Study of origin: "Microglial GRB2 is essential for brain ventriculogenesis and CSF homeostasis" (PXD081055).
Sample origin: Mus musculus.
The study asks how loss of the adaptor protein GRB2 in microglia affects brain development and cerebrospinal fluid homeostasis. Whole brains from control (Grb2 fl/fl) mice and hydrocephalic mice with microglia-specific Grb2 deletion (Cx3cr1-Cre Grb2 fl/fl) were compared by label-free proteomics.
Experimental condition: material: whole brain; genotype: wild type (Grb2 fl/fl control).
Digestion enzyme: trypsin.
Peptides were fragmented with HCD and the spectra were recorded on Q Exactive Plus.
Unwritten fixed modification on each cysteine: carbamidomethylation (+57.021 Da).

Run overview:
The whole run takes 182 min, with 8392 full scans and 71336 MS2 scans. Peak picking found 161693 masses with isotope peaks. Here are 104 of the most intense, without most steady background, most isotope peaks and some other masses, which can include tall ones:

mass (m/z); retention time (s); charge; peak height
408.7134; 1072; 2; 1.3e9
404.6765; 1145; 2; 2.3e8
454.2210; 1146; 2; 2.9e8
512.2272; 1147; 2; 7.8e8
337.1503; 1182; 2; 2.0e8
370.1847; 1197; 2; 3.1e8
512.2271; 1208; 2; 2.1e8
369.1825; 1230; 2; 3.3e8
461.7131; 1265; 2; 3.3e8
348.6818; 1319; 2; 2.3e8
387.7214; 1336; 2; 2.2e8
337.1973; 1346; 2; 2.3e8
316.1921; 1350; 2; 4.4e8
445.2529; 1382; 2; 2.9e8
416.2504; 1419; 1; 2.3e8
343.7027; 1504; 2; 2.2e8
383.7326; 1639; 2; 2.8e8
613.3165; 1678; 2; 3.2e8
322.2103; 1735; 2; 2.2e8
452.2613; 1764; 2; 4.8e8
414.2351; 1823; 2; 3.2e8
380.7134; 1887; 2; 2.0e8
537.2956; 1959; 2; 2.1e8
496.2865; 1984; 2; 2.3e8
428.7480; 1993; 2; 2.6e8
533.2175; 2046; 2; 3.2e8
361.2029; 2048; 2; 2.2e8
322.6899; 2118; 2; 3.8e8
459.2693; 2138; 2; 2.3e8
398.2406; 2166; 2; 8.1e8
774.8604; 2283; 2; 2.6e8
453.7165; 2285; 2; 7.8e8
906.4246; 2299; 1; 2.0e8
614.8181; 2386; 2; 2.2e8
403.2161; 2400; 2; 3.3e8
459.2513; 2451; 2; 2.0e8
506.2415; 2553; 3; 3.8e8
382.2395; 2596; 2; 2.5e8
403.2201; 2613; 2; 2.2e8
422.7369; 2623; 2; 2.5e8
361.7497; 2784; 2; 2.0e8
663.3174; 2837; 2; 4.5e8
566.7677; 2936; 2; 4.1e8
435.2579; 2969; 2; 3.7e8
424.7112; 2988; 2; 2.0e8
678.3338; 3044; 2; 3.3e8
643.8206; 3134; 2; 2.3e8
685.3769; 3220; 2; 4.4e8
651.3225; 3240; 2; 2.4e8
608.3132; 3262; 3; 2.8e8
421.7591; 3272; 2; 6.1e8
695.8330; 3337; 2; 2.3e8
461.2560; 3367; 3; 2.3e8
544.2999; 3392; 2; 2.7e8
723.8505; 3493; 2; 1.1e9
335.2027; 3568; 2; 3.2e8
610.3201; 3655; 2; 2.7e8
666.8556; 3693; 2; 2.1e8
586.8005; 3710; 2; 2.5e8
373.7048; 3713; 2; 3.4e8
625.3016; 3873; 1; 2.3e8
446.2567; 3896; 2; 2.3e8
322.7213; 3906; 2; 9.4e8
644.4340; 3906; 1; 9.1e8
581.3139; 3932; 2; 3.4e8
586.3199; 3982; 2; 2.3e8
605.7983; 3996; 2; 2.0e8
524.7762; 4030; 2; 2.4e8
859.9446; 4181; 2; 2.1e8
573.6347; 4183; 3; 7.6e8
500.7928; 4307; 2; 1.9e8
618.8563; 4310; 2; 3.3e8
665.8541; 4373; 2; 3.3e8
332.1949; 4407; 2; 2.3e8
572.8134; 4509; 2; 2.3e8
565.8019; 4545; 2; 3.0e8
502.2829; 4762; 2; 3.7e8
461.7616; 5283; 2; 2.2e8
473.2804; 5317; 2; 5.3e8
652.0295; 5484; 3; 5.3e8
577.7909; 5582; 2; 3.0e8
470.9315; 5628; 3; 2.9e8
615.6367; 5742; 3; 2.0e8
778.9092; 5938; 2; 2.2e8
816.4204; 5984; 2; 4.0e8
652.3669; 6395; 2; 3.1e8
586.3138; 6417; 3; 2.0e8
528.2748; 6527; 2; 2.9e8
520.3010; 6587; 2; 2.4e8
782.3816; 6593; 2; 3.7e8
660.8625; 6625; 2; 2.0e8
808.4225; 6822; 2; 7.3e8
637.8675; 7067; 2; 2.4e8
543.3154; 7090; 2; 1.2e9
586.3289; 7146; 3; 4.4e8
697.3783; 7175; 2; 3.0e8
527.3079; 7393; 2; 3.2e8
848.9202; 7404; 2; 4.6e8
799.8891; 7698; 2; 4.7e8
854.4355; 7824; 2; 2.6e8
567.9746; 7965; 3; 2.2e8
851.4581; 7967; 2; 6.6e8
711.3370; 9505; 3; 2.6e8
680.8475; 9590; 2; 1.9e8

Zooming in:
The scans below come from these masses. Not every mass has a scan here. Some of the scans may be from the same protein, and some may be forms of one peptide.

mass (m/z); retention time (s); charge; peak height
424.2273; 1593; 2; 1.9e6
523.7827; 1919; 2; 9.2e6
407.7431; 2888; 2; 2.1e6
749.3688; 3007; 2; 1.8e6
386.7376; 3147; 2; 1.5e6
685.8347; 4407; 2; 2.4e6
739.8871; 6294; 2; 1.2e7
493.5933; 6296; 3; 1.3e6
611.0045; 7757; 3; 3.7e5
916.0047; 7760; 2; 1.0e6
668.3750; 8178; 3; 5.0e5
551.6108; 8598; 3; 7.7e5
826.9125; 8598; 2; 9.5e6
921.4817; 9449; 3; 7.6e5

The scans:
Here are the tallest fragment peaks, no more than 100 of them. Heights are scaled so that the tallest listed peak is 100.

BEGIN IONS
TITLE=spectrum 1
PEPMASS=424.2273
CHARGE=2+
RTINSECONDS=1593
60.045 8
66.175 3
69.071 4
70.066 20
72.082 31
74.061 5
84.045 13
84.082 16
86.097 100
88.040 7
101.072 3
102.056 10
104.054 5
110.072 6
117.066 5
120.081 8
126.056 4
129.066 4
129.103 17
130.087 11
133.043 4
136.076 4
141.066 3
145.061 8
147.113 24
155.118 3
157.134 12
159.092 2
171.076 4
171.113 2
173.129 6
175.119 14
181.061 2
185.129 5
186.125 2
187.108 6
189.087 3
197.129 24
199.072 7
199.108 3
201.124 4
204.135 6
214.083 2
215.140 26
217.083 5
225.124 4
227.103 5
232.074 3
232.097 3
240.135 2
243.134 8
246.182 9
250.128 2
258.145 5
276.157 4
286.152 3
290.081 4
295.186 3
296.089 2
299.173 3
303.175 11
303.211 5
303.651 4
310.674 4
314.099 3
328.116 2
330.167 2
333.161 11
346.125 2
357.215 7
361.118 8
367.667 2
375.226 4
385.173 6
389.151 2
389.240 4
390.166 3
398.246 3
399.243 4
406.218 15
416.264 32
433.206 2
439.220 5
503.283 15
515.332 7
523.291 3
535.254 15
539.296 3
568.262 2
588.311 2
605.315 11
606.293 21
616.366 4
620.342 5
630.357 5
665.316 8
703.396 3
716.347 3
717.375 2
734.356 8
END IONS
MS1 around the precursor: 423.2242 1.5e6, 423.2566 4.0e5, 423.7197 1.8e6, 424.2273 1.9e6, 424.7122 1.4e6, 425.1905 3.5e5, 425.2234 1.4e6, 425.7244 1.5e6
Peak annotations: 147.113 = y1 | 276.157 = y2 | 389.240 = y3 | 605.315 = y5 | 734.356 = y6 | 243.134 = b2 | 330.167 = b3 | 129.103 = y1-H2O | 130.087 = y1-NH3 | 258.145 = y2-H2O | 716.347 = y6-H2O | 225.124 = b2-H2O | 215.140 = a2 | 328.116 = int. ESE-H2O | 346.125 = int. ESE | 60.045 = Imm-S | 84.045 = Imm-E-H2O | 84.082 = Imm-K-NH3 | 86.097 = Imm-L/I | 102.056 = Imm-E
Ranking:
1. IESELEK (confidence 0.80)
2. SGSIAEVGK (confidence 0.15)
Another sequence also explains some of the peaks.

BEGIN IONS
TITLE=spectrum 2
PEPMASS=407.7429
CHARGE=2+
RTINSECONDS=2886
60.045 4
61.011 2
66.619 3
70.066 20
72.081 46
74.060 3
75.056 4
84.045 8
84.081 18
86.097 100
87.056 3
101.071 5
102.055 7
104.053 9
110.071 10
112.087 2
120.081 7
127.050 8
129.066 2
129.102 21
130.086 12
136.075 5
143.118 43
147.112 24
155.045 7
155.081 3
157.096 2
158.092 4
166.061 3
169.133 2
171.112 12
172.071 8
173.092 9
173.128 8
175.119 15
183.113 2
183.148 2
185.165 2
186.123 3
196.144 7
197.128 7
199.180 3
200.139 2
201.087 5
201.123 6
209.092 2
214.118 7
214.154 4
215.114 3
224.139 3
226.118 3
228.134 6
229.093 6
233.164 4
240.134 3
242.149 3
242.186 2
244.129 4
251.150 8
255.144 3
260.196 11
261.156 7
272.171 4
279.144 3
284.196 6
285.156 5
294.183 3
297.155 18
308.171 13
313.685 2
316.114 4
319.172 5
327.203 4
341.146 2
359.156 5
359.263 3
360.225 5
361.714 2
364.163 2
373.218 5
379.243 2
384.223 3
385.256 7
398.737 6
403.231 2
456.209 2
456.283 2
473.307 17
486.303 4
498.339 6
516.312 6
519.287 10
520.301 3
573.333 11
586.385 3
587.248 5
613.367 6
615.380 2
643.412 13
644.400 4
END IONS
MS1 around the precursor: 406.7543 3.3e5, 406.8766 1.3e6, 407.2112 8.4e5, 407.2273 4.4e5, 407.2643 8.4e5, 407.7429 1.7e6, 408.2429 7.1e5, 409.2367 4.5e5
Peak annotations: 147.112 = y1 | 260.196 = y2 | 359.263 = y3 | 473.307 = y4 | 586.385 = y5 | 643.412 = y6 | 172.071 = b2 | 229.093 = b3 | 129.102 = y1-H2O | 130.086 = y1-NH3 | 242.186 = y2-H2O | 456.283 = y4-NH3 | 155.045 = b2-NH3 | 398.737 = precursor-H2O++ | 285.156 = int. NGI | 327.203 = int. INV | 384.223 = int. GINV | 72.081 = Imm-V | 84.081 = Imm-K-NH3 | 86.097 = Imm-L/I | 87.056 = Imm-N
Ranking:
1. GNGINVLK (confidence 0.99)
From: Mitochondrial adenyl nucleotide antiporter SLC25A23 (Slc25a23, Q6GQS1) (or a close relative)

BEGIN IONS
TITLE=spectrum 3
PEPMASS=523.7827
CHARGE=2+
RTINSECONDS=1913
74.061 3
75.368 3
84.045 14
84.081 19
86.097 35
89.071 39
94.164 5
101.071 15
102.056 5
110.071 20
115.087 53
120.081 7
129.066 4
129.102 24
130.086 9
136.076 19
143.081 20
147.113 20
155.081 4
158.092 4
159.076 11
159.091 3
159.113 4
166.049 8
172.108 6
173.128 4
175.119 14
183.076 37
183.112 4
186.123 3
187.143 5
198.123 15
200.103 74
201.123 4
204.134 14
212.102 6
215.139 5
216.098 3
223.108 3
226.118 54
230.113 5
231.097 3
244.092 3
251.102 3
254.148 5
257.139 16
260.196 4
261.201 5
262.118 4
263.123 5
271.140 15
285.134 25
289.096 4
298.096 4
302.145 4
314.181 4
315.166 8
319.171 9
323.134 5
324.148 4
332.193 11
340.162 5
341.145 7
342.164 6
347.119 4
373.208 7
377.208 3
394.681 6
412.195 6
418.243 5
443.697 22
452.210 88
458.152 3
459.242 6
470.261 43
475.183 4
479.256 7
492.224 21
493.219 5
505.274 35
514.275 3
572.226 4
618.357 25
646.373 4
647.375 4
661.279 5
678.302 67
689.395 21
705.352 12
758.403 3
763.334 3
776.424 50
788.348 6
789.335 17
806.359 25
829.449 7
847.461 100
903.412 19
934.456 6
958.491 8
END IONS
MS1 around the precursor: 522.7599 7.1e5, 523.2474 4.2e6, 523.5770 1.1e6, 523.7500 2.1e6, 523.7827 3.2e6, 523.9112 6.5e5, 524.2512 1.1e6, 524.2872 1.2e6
Peak annotations: 175.119 = y1 | 319.171 = y3 | 418.243 = y4 | 505.274 = y5 | 618.357 = y6 | 689.395 = y7 | 776.424 = y8 | 847.461 = y9 | 200.103 = b2 | 271.140 = b3 | 158.092 = y1-NH3 | 302.145 = y3-NH3 | 829.449 = y9-H2O | 958.491 = y10-NH3 | 479.256 = y10-H2O++ | 183.076 = b2-NH3 | 340.162 = b4-H2O | 341.145 = b4-NH3 | 172.108 = a2 | 212.102 = int. ASA-H2O | 230.113 = int. ASA | 84.045 = Imm-Q-NH3 | 86.097 = Imm-L/I | 101.071 = Imm-Q
Ranking:
1. AQASAISVGSR (confidence 0.99)
From: Tubulin-folding cofactor B (Tbcb, Q9D1E6)
Likely co-fragmented peptide: AAPQWCQGK/2 at m/z 523.25, with 143.081 = b2 | 147.113 = y1 | 204.134 = y2 | 332.193 = y3 | 492.224 = y4 | 678.302 = y5 | 806.359 = y6 | 903.412 = y7

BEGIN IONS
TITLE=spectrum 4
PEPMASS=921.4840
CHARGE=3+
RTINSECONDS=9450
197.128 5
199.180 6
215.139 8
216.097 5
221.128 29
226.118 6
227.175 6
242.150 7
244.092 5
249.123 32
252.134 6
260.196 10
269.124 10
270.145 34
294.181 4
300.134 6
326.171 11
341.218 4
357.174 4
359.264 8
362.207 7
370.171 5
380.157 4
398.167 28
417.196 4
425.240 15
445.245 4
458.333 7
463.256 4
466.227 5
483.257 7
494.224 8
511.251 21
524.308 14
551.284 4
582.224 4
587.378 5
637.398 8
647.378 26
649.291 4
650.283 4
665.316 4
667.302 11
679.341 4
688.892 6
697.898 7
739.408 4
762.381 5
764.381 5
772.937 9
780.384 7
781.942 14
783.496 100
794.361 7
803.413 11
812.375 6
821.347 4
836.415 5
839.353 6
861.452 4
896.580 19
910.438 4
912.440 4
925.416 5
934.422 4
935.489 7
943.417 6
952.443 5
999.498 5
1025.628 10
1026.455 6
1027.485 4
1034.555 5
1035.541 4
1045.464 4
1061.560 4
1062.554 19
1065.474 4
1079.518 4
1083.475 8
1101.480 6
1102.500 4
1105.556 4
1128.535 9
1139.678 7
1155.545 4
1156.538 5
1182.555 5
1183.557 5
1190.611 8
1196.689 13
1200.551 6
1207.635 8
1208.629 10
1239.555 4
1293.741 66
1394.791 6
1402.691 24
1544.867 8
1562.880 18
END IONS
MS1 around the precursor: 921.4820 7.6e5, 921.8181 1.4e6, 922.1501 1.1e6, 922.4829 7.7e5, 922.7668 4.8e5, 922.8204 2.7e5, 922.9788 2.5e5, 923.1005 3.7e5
Peak annotations: 260.196 = y2 | 359.264 = y3 | 458.333 = y4 | 587.378 = y5 | 783.496 = y7 | 896.580 = y8 | 1025.628 = y9 | 1139.678 = y10 | 1196.689 = y11 | 1293.741 = y12 | 647.378 = y12++ | 1394.791 = y13 | 697.898 = y13++ | 1562.880 = y15 | 781.942 = y15++ | 249.123 = b2 | 362.207 = b3 | 463.256 = b4 | 665.316 = b6 | 812.375 = b7 | 943.417 = b8 | 1101.480 = b10 | 1200.551 = b11 | 688.892 = y13-H2O++ | 1544.867 = y15-H2O | 772.937 = y15-H2O++ | 445.245 = b4-H2O | 925.416 = b8-H2O | 1026.455 = b9-H2O | 1083.475 = b10-H2O | 1182.555 = b11-H2O | 221.128 = a2 | 197.128 = int. VP | 215.139 = int. IT | 216.097 = int. NE-CO | 244.092 = int. NE | 252.134 = int. PAT-H2O | 269.124 = int. PGN | 270.145 = int. PAT | 326.171 = int. PVE | 357.174 = int. NEI | 370.171 = int. TPGN | 398.167 = int. PGNE | 417.196 = int. ITSD | 425.240 = int. PVEV | 511.251 = int. PGNEI | 524.308 = int. PVEVV | 1183.557 = b11-H2O isotope
Ranking:
1. TFITSDFMTGVPATPGNEIPVEVVLK (confidence 0.99)
From: GMP synthase [glutamine-hydrolyzing] (Gmps, Q3THK7)

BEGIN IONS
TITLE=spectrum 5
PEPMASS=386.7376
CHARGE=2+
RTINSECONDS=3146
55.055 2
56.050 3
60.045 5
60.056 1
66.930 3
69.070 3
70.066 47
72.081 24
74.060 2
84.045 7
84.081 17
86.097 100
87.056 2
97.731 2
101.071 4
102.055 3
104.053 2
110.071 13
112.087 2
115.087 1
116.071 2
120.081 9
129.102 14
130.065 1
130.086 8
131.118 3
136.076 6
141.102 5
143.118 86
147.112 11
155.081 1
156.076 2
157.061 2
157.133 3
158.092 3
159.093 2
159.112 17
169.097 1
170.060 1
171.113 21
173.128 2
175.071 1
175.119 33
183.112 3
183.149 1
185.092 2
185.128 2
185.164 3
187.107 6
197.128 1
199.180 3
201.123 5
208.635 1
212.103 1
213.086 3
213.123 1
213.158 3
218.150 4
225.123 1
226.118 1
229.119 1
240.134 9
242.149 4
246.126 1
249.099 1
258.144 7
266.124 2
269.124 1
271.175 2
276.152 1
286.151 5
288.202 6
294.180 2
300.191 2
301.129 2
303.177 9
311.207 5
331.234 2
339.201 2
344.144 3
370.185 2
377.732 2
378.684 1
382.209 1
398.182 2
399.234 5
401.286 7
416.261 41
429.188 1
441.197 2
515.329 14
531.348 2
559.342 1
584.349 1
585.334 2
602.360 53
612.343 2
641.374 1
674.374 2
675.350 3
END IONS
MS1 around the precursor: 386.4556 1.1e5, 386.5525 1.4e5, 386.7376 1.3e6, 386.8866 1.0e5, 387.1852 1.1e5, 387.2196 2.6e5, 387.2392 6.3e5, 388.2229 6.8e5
Peak annotations: 175.119 = y1 | 303.177 = y2 | 416.261 = y3 | 515.329 = y4 | 602.360 = y5 | 171.113 = b2 | 258.144 = b3 | 158.092 = y1-NH3 | 286.151 = y2-NH3 | 399.234 = y3-NH3 | 584.349 = y5-H2O | 585.334 = y5-NH3 | 240.134 = b3-H2O | 339.201 = b4-H2O | 143.118 = a2 | 377.732 = precursor-H2O++ | 159.112 = int. SV-CO | 169.097 = int. SV-H2O | 173.128 = int. LS-CO | 183.112 = int. LS-H2O | 185.164 = int. VL-CO | 187.107 = int. SV | 201.123 = int. LS | 213.158 = int. VL | 242.149 = int. LQ | 300.191 = int. LSV | 60.045 = Imm-S | 72.081 = Imm-V | 84.045 = Imm-Q-NH3 | 86.097 = Imm-L/I | 101.071 = Imm-Q | 112.087 = Imm-R-NH3
Ranking:
1. GLSVLQR (confidence 0.95)
From: Glutamate receptor 1 (Gria1, P23818)

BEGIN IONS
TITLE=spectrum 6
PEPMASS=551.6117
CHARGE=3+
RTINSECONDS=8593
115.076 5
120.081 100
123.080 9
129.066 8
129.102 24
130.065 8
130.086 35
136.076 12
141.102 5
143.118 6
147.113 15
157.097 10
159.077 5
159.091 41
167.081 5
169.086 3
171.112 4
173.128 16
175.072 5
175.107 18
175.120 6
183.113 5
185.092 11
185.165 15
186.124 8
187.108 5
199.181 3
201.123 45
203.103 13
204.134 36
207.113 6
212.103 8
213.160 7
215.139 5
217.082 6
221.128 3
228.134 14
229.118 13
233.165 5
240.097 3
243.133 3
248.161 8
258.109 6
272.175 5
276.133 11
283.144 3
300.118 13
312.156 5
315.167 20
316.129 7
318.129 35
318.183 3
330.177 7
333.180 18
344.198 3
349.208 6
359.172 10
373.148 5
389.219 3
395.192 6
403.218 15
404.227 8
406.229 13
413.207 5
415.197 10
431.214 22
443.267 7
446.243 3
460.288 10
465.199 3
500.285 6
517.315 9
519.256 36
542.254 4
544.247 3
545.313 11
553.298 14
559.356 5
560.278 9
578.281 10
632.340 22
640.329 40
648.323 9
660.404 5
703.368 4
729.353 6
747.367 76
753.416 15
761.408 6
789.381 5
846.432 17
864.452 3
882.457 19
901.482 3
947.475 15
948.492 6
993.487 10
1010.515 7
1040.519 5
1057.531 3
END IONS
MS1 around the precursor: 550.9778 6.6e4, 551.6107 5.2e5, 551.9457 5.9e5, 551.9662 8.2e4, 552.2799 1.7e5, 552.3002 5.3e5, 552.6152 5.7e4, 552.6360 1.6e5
Peak annotations: 147.113 = y1 | 204.134 = y2 | 333.180 = y3 | 519.256 = y4 | 632.340 = y5 | 747.367 = y6 | 846.432 = y7 | 947.475 = y8 | 203.103 = b2 | 318.129 = b3 | 431.214 = b4 | 578.281 = b5 | 129.102 = y1-H2O | 130.086 = y1-NH3 | 186.124 = y2-H2O | 187.108 = y2-NH3 | 315.167 = y3-H2O | 729.353 = y6-H2O | 1057.531 = y9-H2O | 185.092 = b2-H2O | 300.118 = b3-H2O | 413.207 = b4-H2O | 789.381 = b7-H2O | 175.107 = a2 | 403.218 = a4 | 173.128 = int. TV-CO | 183.113 = int. TV-H2O | 201.123 = int. TV | 217.082 = int. TD | 229.118 = int. DI | 276.133 = int. FQ | 316.129 = int. WE | 373.148 = int. WEG | 389.219 = int. IFQ | 415.197 = int. DLW | 120.081 = Imm-F | 159.091 = Imm-W
Ranking:
1. TTDIFQTVDLWEGK (confidence 0.99)
From: Transgelin-3 (Tagln3, Q9R1Q8) (or a close relative)

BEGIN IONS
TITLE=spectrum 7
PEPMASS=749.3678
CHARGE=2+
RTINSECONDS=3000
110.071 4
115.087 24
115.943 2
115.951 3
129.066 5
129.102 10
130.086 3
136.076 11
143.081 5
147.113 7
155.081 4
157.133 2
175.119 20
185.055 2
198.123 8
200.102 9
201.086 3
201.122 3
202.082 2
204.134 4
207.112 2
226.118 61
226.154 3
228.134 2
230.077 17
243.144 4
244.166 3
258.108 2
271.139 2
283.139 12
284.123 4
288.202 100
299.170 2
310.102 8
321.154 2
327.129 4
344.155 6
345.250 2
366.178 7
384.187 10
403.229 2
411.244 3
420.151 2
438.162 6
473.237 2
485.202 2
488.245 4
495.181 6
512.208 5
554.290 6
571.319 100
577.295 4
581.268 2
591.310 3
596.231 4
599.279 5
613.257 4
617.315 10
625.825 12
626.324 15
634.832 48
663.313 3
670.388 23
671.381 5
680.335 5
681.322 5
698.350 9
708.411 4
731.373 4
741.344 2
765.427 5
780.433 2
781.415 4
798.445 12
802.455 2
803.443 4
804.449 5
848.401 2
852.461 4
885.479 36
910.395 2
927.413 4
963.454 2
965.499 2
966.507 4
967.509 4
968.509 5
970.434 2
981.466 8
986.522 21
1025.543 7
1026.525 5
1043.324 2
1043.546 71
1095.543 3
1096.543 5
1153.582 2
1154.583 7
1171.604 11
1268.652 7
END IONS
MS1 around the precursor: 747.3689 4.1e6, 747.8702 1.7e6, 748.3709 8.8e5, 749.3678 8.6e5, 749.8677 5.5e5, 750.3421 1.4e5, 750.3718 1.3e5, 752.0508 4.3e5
Peak annotations: 175.119 = y1 | 288.202 = y2 | 403.229 = y3 | 571.319 = y5 | 670.388 = y6 | 798.445 = y7 | 885.479 = y8 | 986.522 = y9 | 1043.546 = y10 | 1171.604 = y11 | 1268.652 = y12 | 634.832 = y12++ | 230.077 = b2 | 327.129 = b3 | 512.208 = b5 | 613.257 = b6 | 927.413 = b9 | 554.290 = y5-NH3 | 780.433 = y7-H2O | 781.415 = y7-NH3 | 968.509 = y9-H2O | 1025.543 = y10-H2O | 1026.525 = y10-NH3 | 1154.583 = y11-NH3 | 577.295 = y11-H2O++ | 625.825 = y12-H2O++ | 626.324 = y12-NH3++ | 310.102 = b3-NH3 | 438.162 = b4-NH3 | 495.181 = b5-NH3 | 596.231 = b6-NH3 | 910.395 = b9-NH3 | 202.082 = a2 | 198.123 = int. PQ-CO | 226.118 = int. PQ | 228.134 = int. QV | 283.139 = int. PQG | 284.123 = int. PAD | 384.187 = int. PQGT | 599.279 = int. PQGTSQ
Ranking:
1. DNPQGTSQVPADLR (confidence 0.99)
From: Guanylate cyclase soluble subunit alpha-2 (Gucy1a2, F8VQK3)

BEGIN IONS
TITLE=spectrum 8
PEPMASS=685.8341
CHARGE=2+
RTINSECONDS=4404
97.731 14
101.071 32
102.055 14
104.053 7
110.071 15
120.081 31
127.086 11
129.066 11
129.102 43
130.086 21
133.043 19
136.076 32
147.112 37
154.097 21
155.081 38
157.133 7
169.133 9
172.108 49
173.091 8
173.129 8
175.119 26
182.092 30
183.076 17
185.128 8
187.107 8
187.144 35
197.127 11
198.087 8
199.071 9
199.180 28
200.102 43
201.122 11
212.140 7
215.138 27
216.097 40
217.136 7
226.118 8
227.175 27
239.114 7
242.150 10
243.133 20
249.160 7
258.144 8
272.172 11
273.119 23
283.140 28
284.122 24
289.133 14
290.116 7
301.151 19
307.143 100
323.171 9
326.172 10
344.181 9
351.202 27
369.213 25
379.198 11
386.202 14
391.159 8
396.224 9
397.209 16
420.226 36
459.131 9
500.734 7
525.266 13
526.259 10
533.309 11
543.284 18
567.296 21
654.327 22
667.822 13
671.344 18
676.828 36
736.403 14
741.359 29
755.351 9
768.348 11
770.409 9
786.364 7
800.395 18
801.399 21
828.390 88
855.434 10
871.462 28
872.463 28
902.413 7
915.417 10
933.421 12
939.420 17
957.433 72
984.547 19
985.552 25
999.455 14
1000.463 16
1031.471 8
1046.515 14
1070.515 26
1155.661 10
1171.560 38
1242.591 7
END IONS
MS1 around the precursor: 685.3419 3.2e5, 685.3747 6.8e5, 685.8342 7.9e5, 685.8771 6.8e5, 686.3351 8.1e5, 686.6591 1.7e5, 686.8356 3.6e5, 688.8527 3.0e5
Peak annotations: 147.112 = y1 | 307.143 = y2 | 420.226 = y3 | 567.296 = y4 | 654.327 = y5 | 741.359 = y6 | 828.390 = y7 | 957.433 = y8 | 1070.515 = y9 | 1171.560 = y10 | 1242.591 = y11 | 200.102 = b2 | 301.151 = b3 | 129.102 = y1-H2O | 130.086 = y1-NH3 | 289.133 = y2-H2O | 290.116 = y2-NH3 | 939.420 = y8-H2O | 182.092 = b2-H2O | 183.076 = b2-NH3 | 283.140 = b3-H2O | 284.122 = b3-NH3 | 396.224 = b4-H2O | 397.209 = b4-NH3 | 525.266 = b5-H2O | 786.364 = b8-H2O | 933.421 = b9-H2O | 1046.515 = b10-H2O | 101.071 = a1 | 172.108 = a2 | 676.828 = precursor-H2O++ | 155.081 = int. AT-H2O | 173.091 = int. AT | 187.144 = int. TL-CO | 197.127 = int. TL-H2O | 215.138 = int. TL | 243.133 = int. LE | 326.172 = int. TLE-H2O | 344.181 = int. TLE | 102.055 = Imm-E | 120.081 = Imm-F | 133.043 = Imm-C(cam)
Ranking:
1. QATLESSSFLCK (confidence 0.99)
From: Guanylate cyclase soluble subunit alpha-2 (Gucy1a2, F8VQK3)
Likely co-fragmented peptide: NTGLITVQGPVDR/2 at m/z 685.37, with 175.119 = y1 | 216.097 = b2 | 273.119 = b3 | 386.202 = b4 | 543.284 = y5 | 671.344 = y6 | 770.409 = y7 | 871.462 = y8 | 984.547 = y9

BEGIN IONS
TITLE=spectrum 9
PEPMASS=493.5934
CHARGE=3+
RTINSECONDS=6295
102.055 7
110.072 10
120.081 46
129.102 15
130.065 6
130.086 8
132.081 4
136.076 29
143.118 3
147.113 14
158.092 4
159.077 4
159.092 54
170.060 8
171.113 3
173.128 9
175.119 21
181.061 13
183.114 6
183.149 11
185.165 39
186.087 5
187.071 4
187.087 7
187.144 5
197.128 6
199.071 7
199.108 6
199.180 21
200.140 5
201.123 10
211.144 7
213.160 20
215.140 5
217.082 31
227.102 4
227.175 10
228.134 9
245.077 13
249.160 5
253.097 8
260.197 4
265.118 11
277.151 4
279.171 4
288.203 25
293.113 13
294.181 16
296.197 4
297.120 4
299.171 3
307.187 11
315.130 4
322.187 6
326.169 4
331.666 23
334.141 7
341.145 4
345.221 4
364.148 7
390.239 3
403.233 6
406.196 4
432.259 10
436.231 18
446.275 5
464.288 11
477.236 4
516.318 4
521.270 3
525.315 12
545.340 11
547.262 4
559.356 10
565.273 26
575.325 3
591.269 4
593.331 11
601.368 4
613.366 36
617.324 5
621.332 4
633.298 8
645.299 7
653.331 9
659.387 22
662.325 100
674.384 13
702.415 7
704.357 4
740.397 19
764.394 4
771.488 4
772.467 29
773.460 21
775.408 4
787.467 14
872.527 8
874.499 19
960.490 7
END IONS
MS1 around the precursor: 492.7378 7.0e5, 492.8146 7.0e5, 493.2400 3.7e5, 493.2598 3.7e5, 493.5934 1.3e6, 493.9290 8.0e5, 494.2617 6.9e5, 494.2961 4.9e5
Peak annotations: 175.119 = y1 | 322.187 = y2 | 436.231 = y3 | 565.273 = y4 | 662.325 = y5 | 331.666 = y5++ | 775.408 = y6 | 960.490 = y8 | 227.175 = b2 | 390.239 = b3 | 704.357 = b6 | 158.092 = y1-NH3 | 547.262 = y4-H2O | 645.299 = y5-NH3 | 199.180 = a2 | 297.120 = int. EAN-H2O | 299.171 = int. ANL | 315.130 = int. EAN | 341.145 = int. PEN | 364.148 = int. YEA | 406.196 = int. LYE | 477.236 = int. LYEA | 102.055 = Imm-E | 120.081 = Imm-F | 136.076 = Imm-Y
Ranking:
1. LLYEANLPENFR (confidence 0.99)
From: Stromal membrane-associated protein 1 (Smap1, Q91VZ6)

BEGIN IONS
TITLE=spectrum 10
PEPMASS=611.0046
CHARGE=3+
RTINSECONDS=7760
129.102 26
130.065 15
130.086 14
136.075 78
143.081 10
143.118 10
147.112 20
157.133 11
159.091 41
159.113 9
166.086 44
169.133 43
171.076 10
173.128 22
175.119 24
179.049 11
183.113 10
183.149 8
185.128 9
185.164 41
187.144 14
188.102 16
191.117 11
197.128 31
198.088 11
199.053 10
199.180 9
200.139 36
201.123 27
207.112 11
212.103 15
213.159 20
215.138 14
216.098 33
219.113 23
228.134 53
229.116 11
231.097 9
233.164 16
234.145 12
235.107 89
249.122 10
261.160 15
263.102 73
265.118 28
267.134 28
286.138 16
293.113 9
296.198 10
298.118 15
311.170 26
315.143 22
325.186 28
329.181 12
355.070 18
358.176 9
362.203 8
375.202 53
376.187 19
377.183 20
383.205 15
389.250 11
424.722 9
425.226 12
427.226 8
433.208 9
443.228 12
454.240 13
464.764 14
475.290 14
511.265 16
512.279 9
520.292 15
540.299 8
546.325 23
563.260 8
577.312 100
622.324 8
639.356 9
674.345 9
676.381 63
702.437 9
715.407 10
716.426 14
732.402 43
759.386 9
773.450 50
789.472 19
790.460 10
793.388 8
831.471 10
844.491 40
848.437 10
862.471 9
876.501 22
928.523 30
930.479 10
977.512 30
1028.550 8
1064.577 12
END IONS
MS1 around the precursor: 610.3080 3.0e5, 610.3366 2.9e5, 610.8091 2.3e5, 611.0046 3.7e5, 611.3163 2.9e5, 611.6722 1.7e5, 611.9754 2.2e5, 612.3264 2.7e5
Peak annotations: 175.119 = y1 | 389.250 = y3 | 520.292 = y4 | 577.312 = y5 | 676.381 = y6 | 789.472 = y7 | 876.501 = y8 | 1064.577 = y10 | 213.159 = b2 | 540.299 = b5 | 296.198 = b3-H2O | 185.164 = a2
Ranking:
1. VLTEPVQSTSLVGMLTR (confidence 0.99)
From: Protein phosphatase 1 regulatory subunit 21 (Ppp1r21, Q3TDD9)

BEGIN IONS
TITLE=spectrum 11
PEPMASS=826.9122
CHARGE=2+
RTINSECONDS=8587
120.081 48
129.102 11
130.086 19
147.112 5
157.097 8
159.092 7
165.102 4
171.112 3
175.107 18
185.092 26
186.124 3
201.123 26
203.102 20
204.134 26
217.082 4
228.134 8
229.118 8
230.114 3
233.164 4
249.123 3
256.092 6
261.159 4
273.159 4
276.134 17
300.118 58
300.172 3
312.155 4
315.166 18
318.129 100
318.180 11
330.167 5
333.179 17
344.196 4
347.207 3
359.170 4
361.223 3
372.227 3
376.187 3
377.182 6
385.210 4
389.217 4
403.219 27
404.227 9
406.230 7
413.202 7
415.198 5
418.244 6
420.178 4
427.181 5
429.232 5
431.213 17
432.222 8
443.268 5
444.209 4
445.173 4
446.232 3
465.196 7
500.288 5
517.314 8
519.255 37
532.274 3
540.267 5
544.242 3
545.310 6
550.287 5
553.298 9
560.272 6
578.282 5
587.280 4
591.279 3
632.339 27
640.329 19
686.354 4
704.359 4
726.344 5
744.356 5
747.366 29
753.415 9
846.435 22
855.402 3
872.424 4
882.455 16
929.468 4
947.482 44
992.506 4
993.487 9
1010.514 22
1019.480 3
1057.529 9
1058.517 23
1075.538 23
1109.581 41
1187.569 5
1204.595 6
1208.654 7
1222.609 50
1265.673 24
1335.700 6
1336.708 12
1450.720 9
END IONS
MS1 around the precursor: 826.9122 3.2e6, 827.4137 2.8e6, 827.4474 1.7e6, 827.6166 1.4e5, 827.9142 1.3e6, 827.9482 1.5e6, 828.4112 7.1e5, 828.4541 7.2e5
The same neutral mass as scan 6, at another charge and at about the same time. Shared peaks include scan 6's y1, y2, y3, y4, y5, y6, y7 and y8.
Peak annotations: 147.112 = y1 | 204.134 = y2 | 333.179 = y3 | 519.255 = y4 | 632.339 = y5 | 747.366 = y6 | 846.435 = y7 | 947.482 = y8 | 1075.538 = y9 | 1222.609 = y10 | 1335.700 = y11 | 1450.720 = y12 | 203.102 = b2 | 318.129 = b3 | 431.213 = b4 | 578.282 = b5 | 129.102 = y1-H2O | 130.086 = y1-NH3 | 186.124 = y2-H2O | 315.166 = y3-H2O | 929.468 = y8-H2O | 1057.529 = y9-H2O | 1058.517 = y9-NH3 | 1204.595 = y10-H2O | 185.092 = b2-H2O | 300.118 = b3-H2O | 413.202 = b4-H2O | 560.272 = b5-H2O | 175.107 = a2 | 403.219 = a4 | 550.287 = a5 | 201.123 = int. TV | 217.082 = int. TD | 229.118 = int. DI | 230.114 = int. QT | 233.164 = int. IF-CO | 261.159 = int. IF | 276.134 = int. FQ | 300.172 = int. LW | 312.155 = int. TDI-H2O | 330.167 = int. TDI | 359.170 = int. FQT-H2O | 376.187 = int. DIF | 377.182 = int. FQT | 415.198 = int. DLW | 429.232 = int. TVDL | 444.209 = int. QTVD | 544.242 = int. DLWE | 120.081 = Imm-F | 159.092 = Imm-W
Ranking:
1. TTDIFQTVDLWEGK (confidence 0.99)
From: Transgelin-3 (Tagln3, Q9R1Q8) (or a close relative)
Likely co-fragmented peptide: LGFAGVVQEISFGTTK/2 at m/z 827.45, with 171.112 = b2 | 318.180 = b3 | 389.217 = b4 | 406.230 = y4 | 545.310 = b6 | 553.298 = y5 | 640.329 = y6 | 753.415 = y7 | 882.455 = y8 | 1010.514 = y9 | 1109.581 = y10 | 1208.654 = y11 | 1265.673 = y12 | 1336.708 = y13

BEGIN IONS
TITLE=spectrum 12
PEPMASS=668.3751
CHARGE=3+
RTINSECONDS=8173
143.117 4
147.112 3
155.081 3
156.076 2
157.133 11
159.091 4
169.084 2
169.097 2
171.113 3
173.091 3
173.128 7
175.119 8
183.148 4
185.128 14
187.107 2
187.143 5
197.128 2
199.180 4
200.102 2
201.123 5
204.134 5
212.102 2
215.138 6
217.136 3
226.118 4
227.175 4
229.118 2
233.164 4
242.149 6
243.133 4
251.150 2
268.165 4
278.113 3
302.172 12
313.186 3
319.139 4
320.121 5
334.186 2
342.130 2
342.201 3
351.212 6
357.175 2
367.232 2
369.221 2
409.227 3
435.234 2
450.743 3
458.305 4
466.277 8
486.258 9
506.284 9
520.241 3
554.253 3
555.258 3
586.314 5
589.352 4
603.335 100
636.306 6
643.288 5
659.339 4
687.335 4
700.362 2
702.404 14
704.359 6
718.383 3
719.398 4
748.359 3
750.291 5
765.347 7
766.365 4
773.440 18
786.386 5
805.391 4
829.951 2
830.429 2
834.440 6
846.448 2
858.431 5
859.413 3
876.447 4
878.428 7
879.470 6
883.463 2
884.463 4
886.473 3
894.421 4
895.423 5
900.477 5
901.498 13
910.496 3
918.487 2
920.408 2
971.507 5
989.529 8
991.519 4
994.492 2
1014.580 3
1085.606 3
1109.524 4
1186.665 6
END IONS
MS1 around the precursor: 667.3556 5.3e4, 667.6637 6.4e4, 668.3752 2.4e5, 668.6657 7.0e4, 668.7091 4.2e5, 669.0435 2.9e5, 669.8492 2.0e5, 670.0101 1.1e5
Peak annotations: 156.076 = y1 | 409.227 = y3 | 506.284 = y4 | 603.335 = y5 | 302.172 = y5++ | 702.404 = y6 | 773.440 = y7 | 901.498 = y8 | 1014.580 = y9 | 1186.665 = y11 | 185.128 = b2 | 704.359 = b6 | 918.487 = b8 | 989.529 = b9 | 884.463 = y8-NH3 | 687.335 = b6-NH3 | 900.477 = b8-H2O | 157.133 = a2 | 143.117 = int. AV-CO | 155.081 = int. TA-H2O | 171.113 = int. AV | 173.091 = int. TA | 187.143 = int. IT-CO | 197.128 = int. VP | 200.102 = int. QA | 215.138 = int. IT | 242.149 = int. LQ | 243.133 = int. LE | 268.165 = int. AVP | 278.113 = int. NY | 313.186 = int. ALQ | 351.212 = int. PPR | 357.175 = int. LEN | 520.241 = int. LENY
Ranking:
1. LALENYITALQAVPPRPH (confidence 0.99)
From: Amyloid-beta precursor protein (App, P12023)

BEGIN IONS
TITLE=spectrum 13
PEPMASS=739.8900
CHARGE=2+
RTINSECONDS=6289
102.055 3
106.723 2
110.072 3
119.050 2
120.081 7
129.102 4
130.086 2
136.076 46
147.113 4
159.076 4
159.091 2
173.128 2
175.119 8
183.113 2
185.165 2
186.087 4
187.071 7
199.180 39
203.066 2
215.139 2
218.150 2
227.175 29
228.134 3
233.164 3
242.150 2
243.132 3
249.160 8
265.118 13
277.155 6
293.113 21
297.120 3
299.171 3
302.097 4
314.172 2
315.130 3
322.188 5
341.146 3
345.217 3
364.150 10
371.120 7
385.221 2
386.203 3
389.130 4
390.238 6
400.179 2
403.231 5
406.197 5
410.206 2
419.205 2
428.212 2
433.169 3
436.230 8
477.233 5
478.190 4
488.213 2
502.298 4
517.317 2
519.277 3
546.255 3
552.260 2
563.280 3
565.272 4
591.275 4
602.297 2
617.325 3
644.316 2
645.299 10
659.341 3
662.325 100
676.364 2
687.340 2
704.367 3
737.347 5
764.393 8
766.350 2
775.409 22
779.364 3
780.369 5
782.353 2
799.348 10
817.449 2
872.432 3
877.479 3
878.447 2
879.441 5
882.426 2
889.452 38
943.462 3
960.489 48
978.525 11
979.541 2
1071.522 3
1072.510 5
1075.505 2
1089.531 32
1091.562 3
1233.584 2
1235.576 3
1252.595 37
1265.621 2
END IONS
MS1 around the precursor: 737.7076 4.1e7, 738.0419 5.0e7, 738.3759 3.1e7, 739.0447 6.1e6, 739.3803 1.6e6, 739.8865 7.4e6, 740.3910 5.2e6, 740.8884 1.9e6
The same neutral mass as scan 9, in a different charge state and at about the same time. The peaks in common include scan 9's b6, y1, y2, y3, y4, y5, y6 and y8.
Peak annotations: 175.119 = y1 | 322.188 = y2 | 436.230 = y3 | 565.272 = y4 | 662.325 = y5 | 775.409 = y6 | 889.452 = y7 | 960.489 = y8 | 1089.531 = y9 | 1252.595 = y10 | 227.175 = b2 | 390.238 = b3 | 519.277 = b4 | 704.367 = b6 | 817.449 = b7 | 419.205 = y3-NH3 | 644.316 = y5-H2O | 645.299 = y5-NH3 | 872.432 = y7-NH3 | 943.462 = y8-NH3 | 1071.522 = y9-H2O | 1072.510 = y9-NH3 | 1235.576 = y10-NH3 | 687.340 = b6-NH3 | 199.180 = a2 | 676.364 = a6 | 186.087 = int. AN | 228.134 = int. NL | 249.160 = int. LY-CO | 265.118 = int. YE-CO | 277.155 = int. LY | 293.113 = int. YE | 297.120 = int. EAN-H2O | 299.171 = int. ANL | 315.130 = int. EAN | 341.146 = int. PEN | 364.150 = int. YEA | 406.197 = int. LYE | 428.212 = int. EANL | 477.233 = int. LYEA | 478.190 = int. YEAN | 488.213 = int. PENF | 102.055 = Imm-E | 120.081 = Imm-F | 136.076 = Imm-Y
Ranking:
1. LLYEANLPENFR (confidence 0.90)
From: Stromal membrane-associated protein 1 (Smap1, Q91VZ6)

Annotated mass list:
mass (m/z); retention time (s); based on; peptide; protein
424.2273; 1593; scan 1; IESELEK (uncertain); -
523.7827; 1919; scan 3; AQASAISVGSR; Tbcb
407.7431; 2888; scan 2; GNGINVLK; Slc25a23 (or a close relative)
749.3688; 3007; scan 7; DNPQGTSQVPADLR; Gucy1a2
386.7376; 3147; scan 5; GLSVLQR; Gria1
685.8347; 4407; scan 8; QATLESSSFLCK; Gucy1a2
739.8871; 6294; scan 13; LLYEANLPENFR; Smap1
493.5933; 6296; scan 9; LLYEANLPENFR; Smap1
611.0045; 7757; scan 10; VLTEPVQSTSLVGMLTR; Ppp1r21
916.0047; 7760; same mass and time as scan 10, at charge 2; VLTEPVQSTSLVGMLTR; Ppp1r21
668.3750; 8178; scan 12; LALENYITALQAVPPRPH; App
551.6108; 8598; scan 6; TTDIFQTVDLWEGK; Tagln3 (or a close relative)
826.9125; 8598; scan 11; TTDIFQTVDLWEGK; Tagln3 (or a close relative)
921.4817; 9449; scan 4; TFITSDFMTGVPATPGNEIPVEVVLK; Gmps

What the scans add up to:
- Scans 7 and 8: 2 peptides of Guanylate cyclase soluble subunit alpha-2 (Gucy1a2, F8VQK3). These scans cover residues 215-226 and 302-315 of its 730 residues.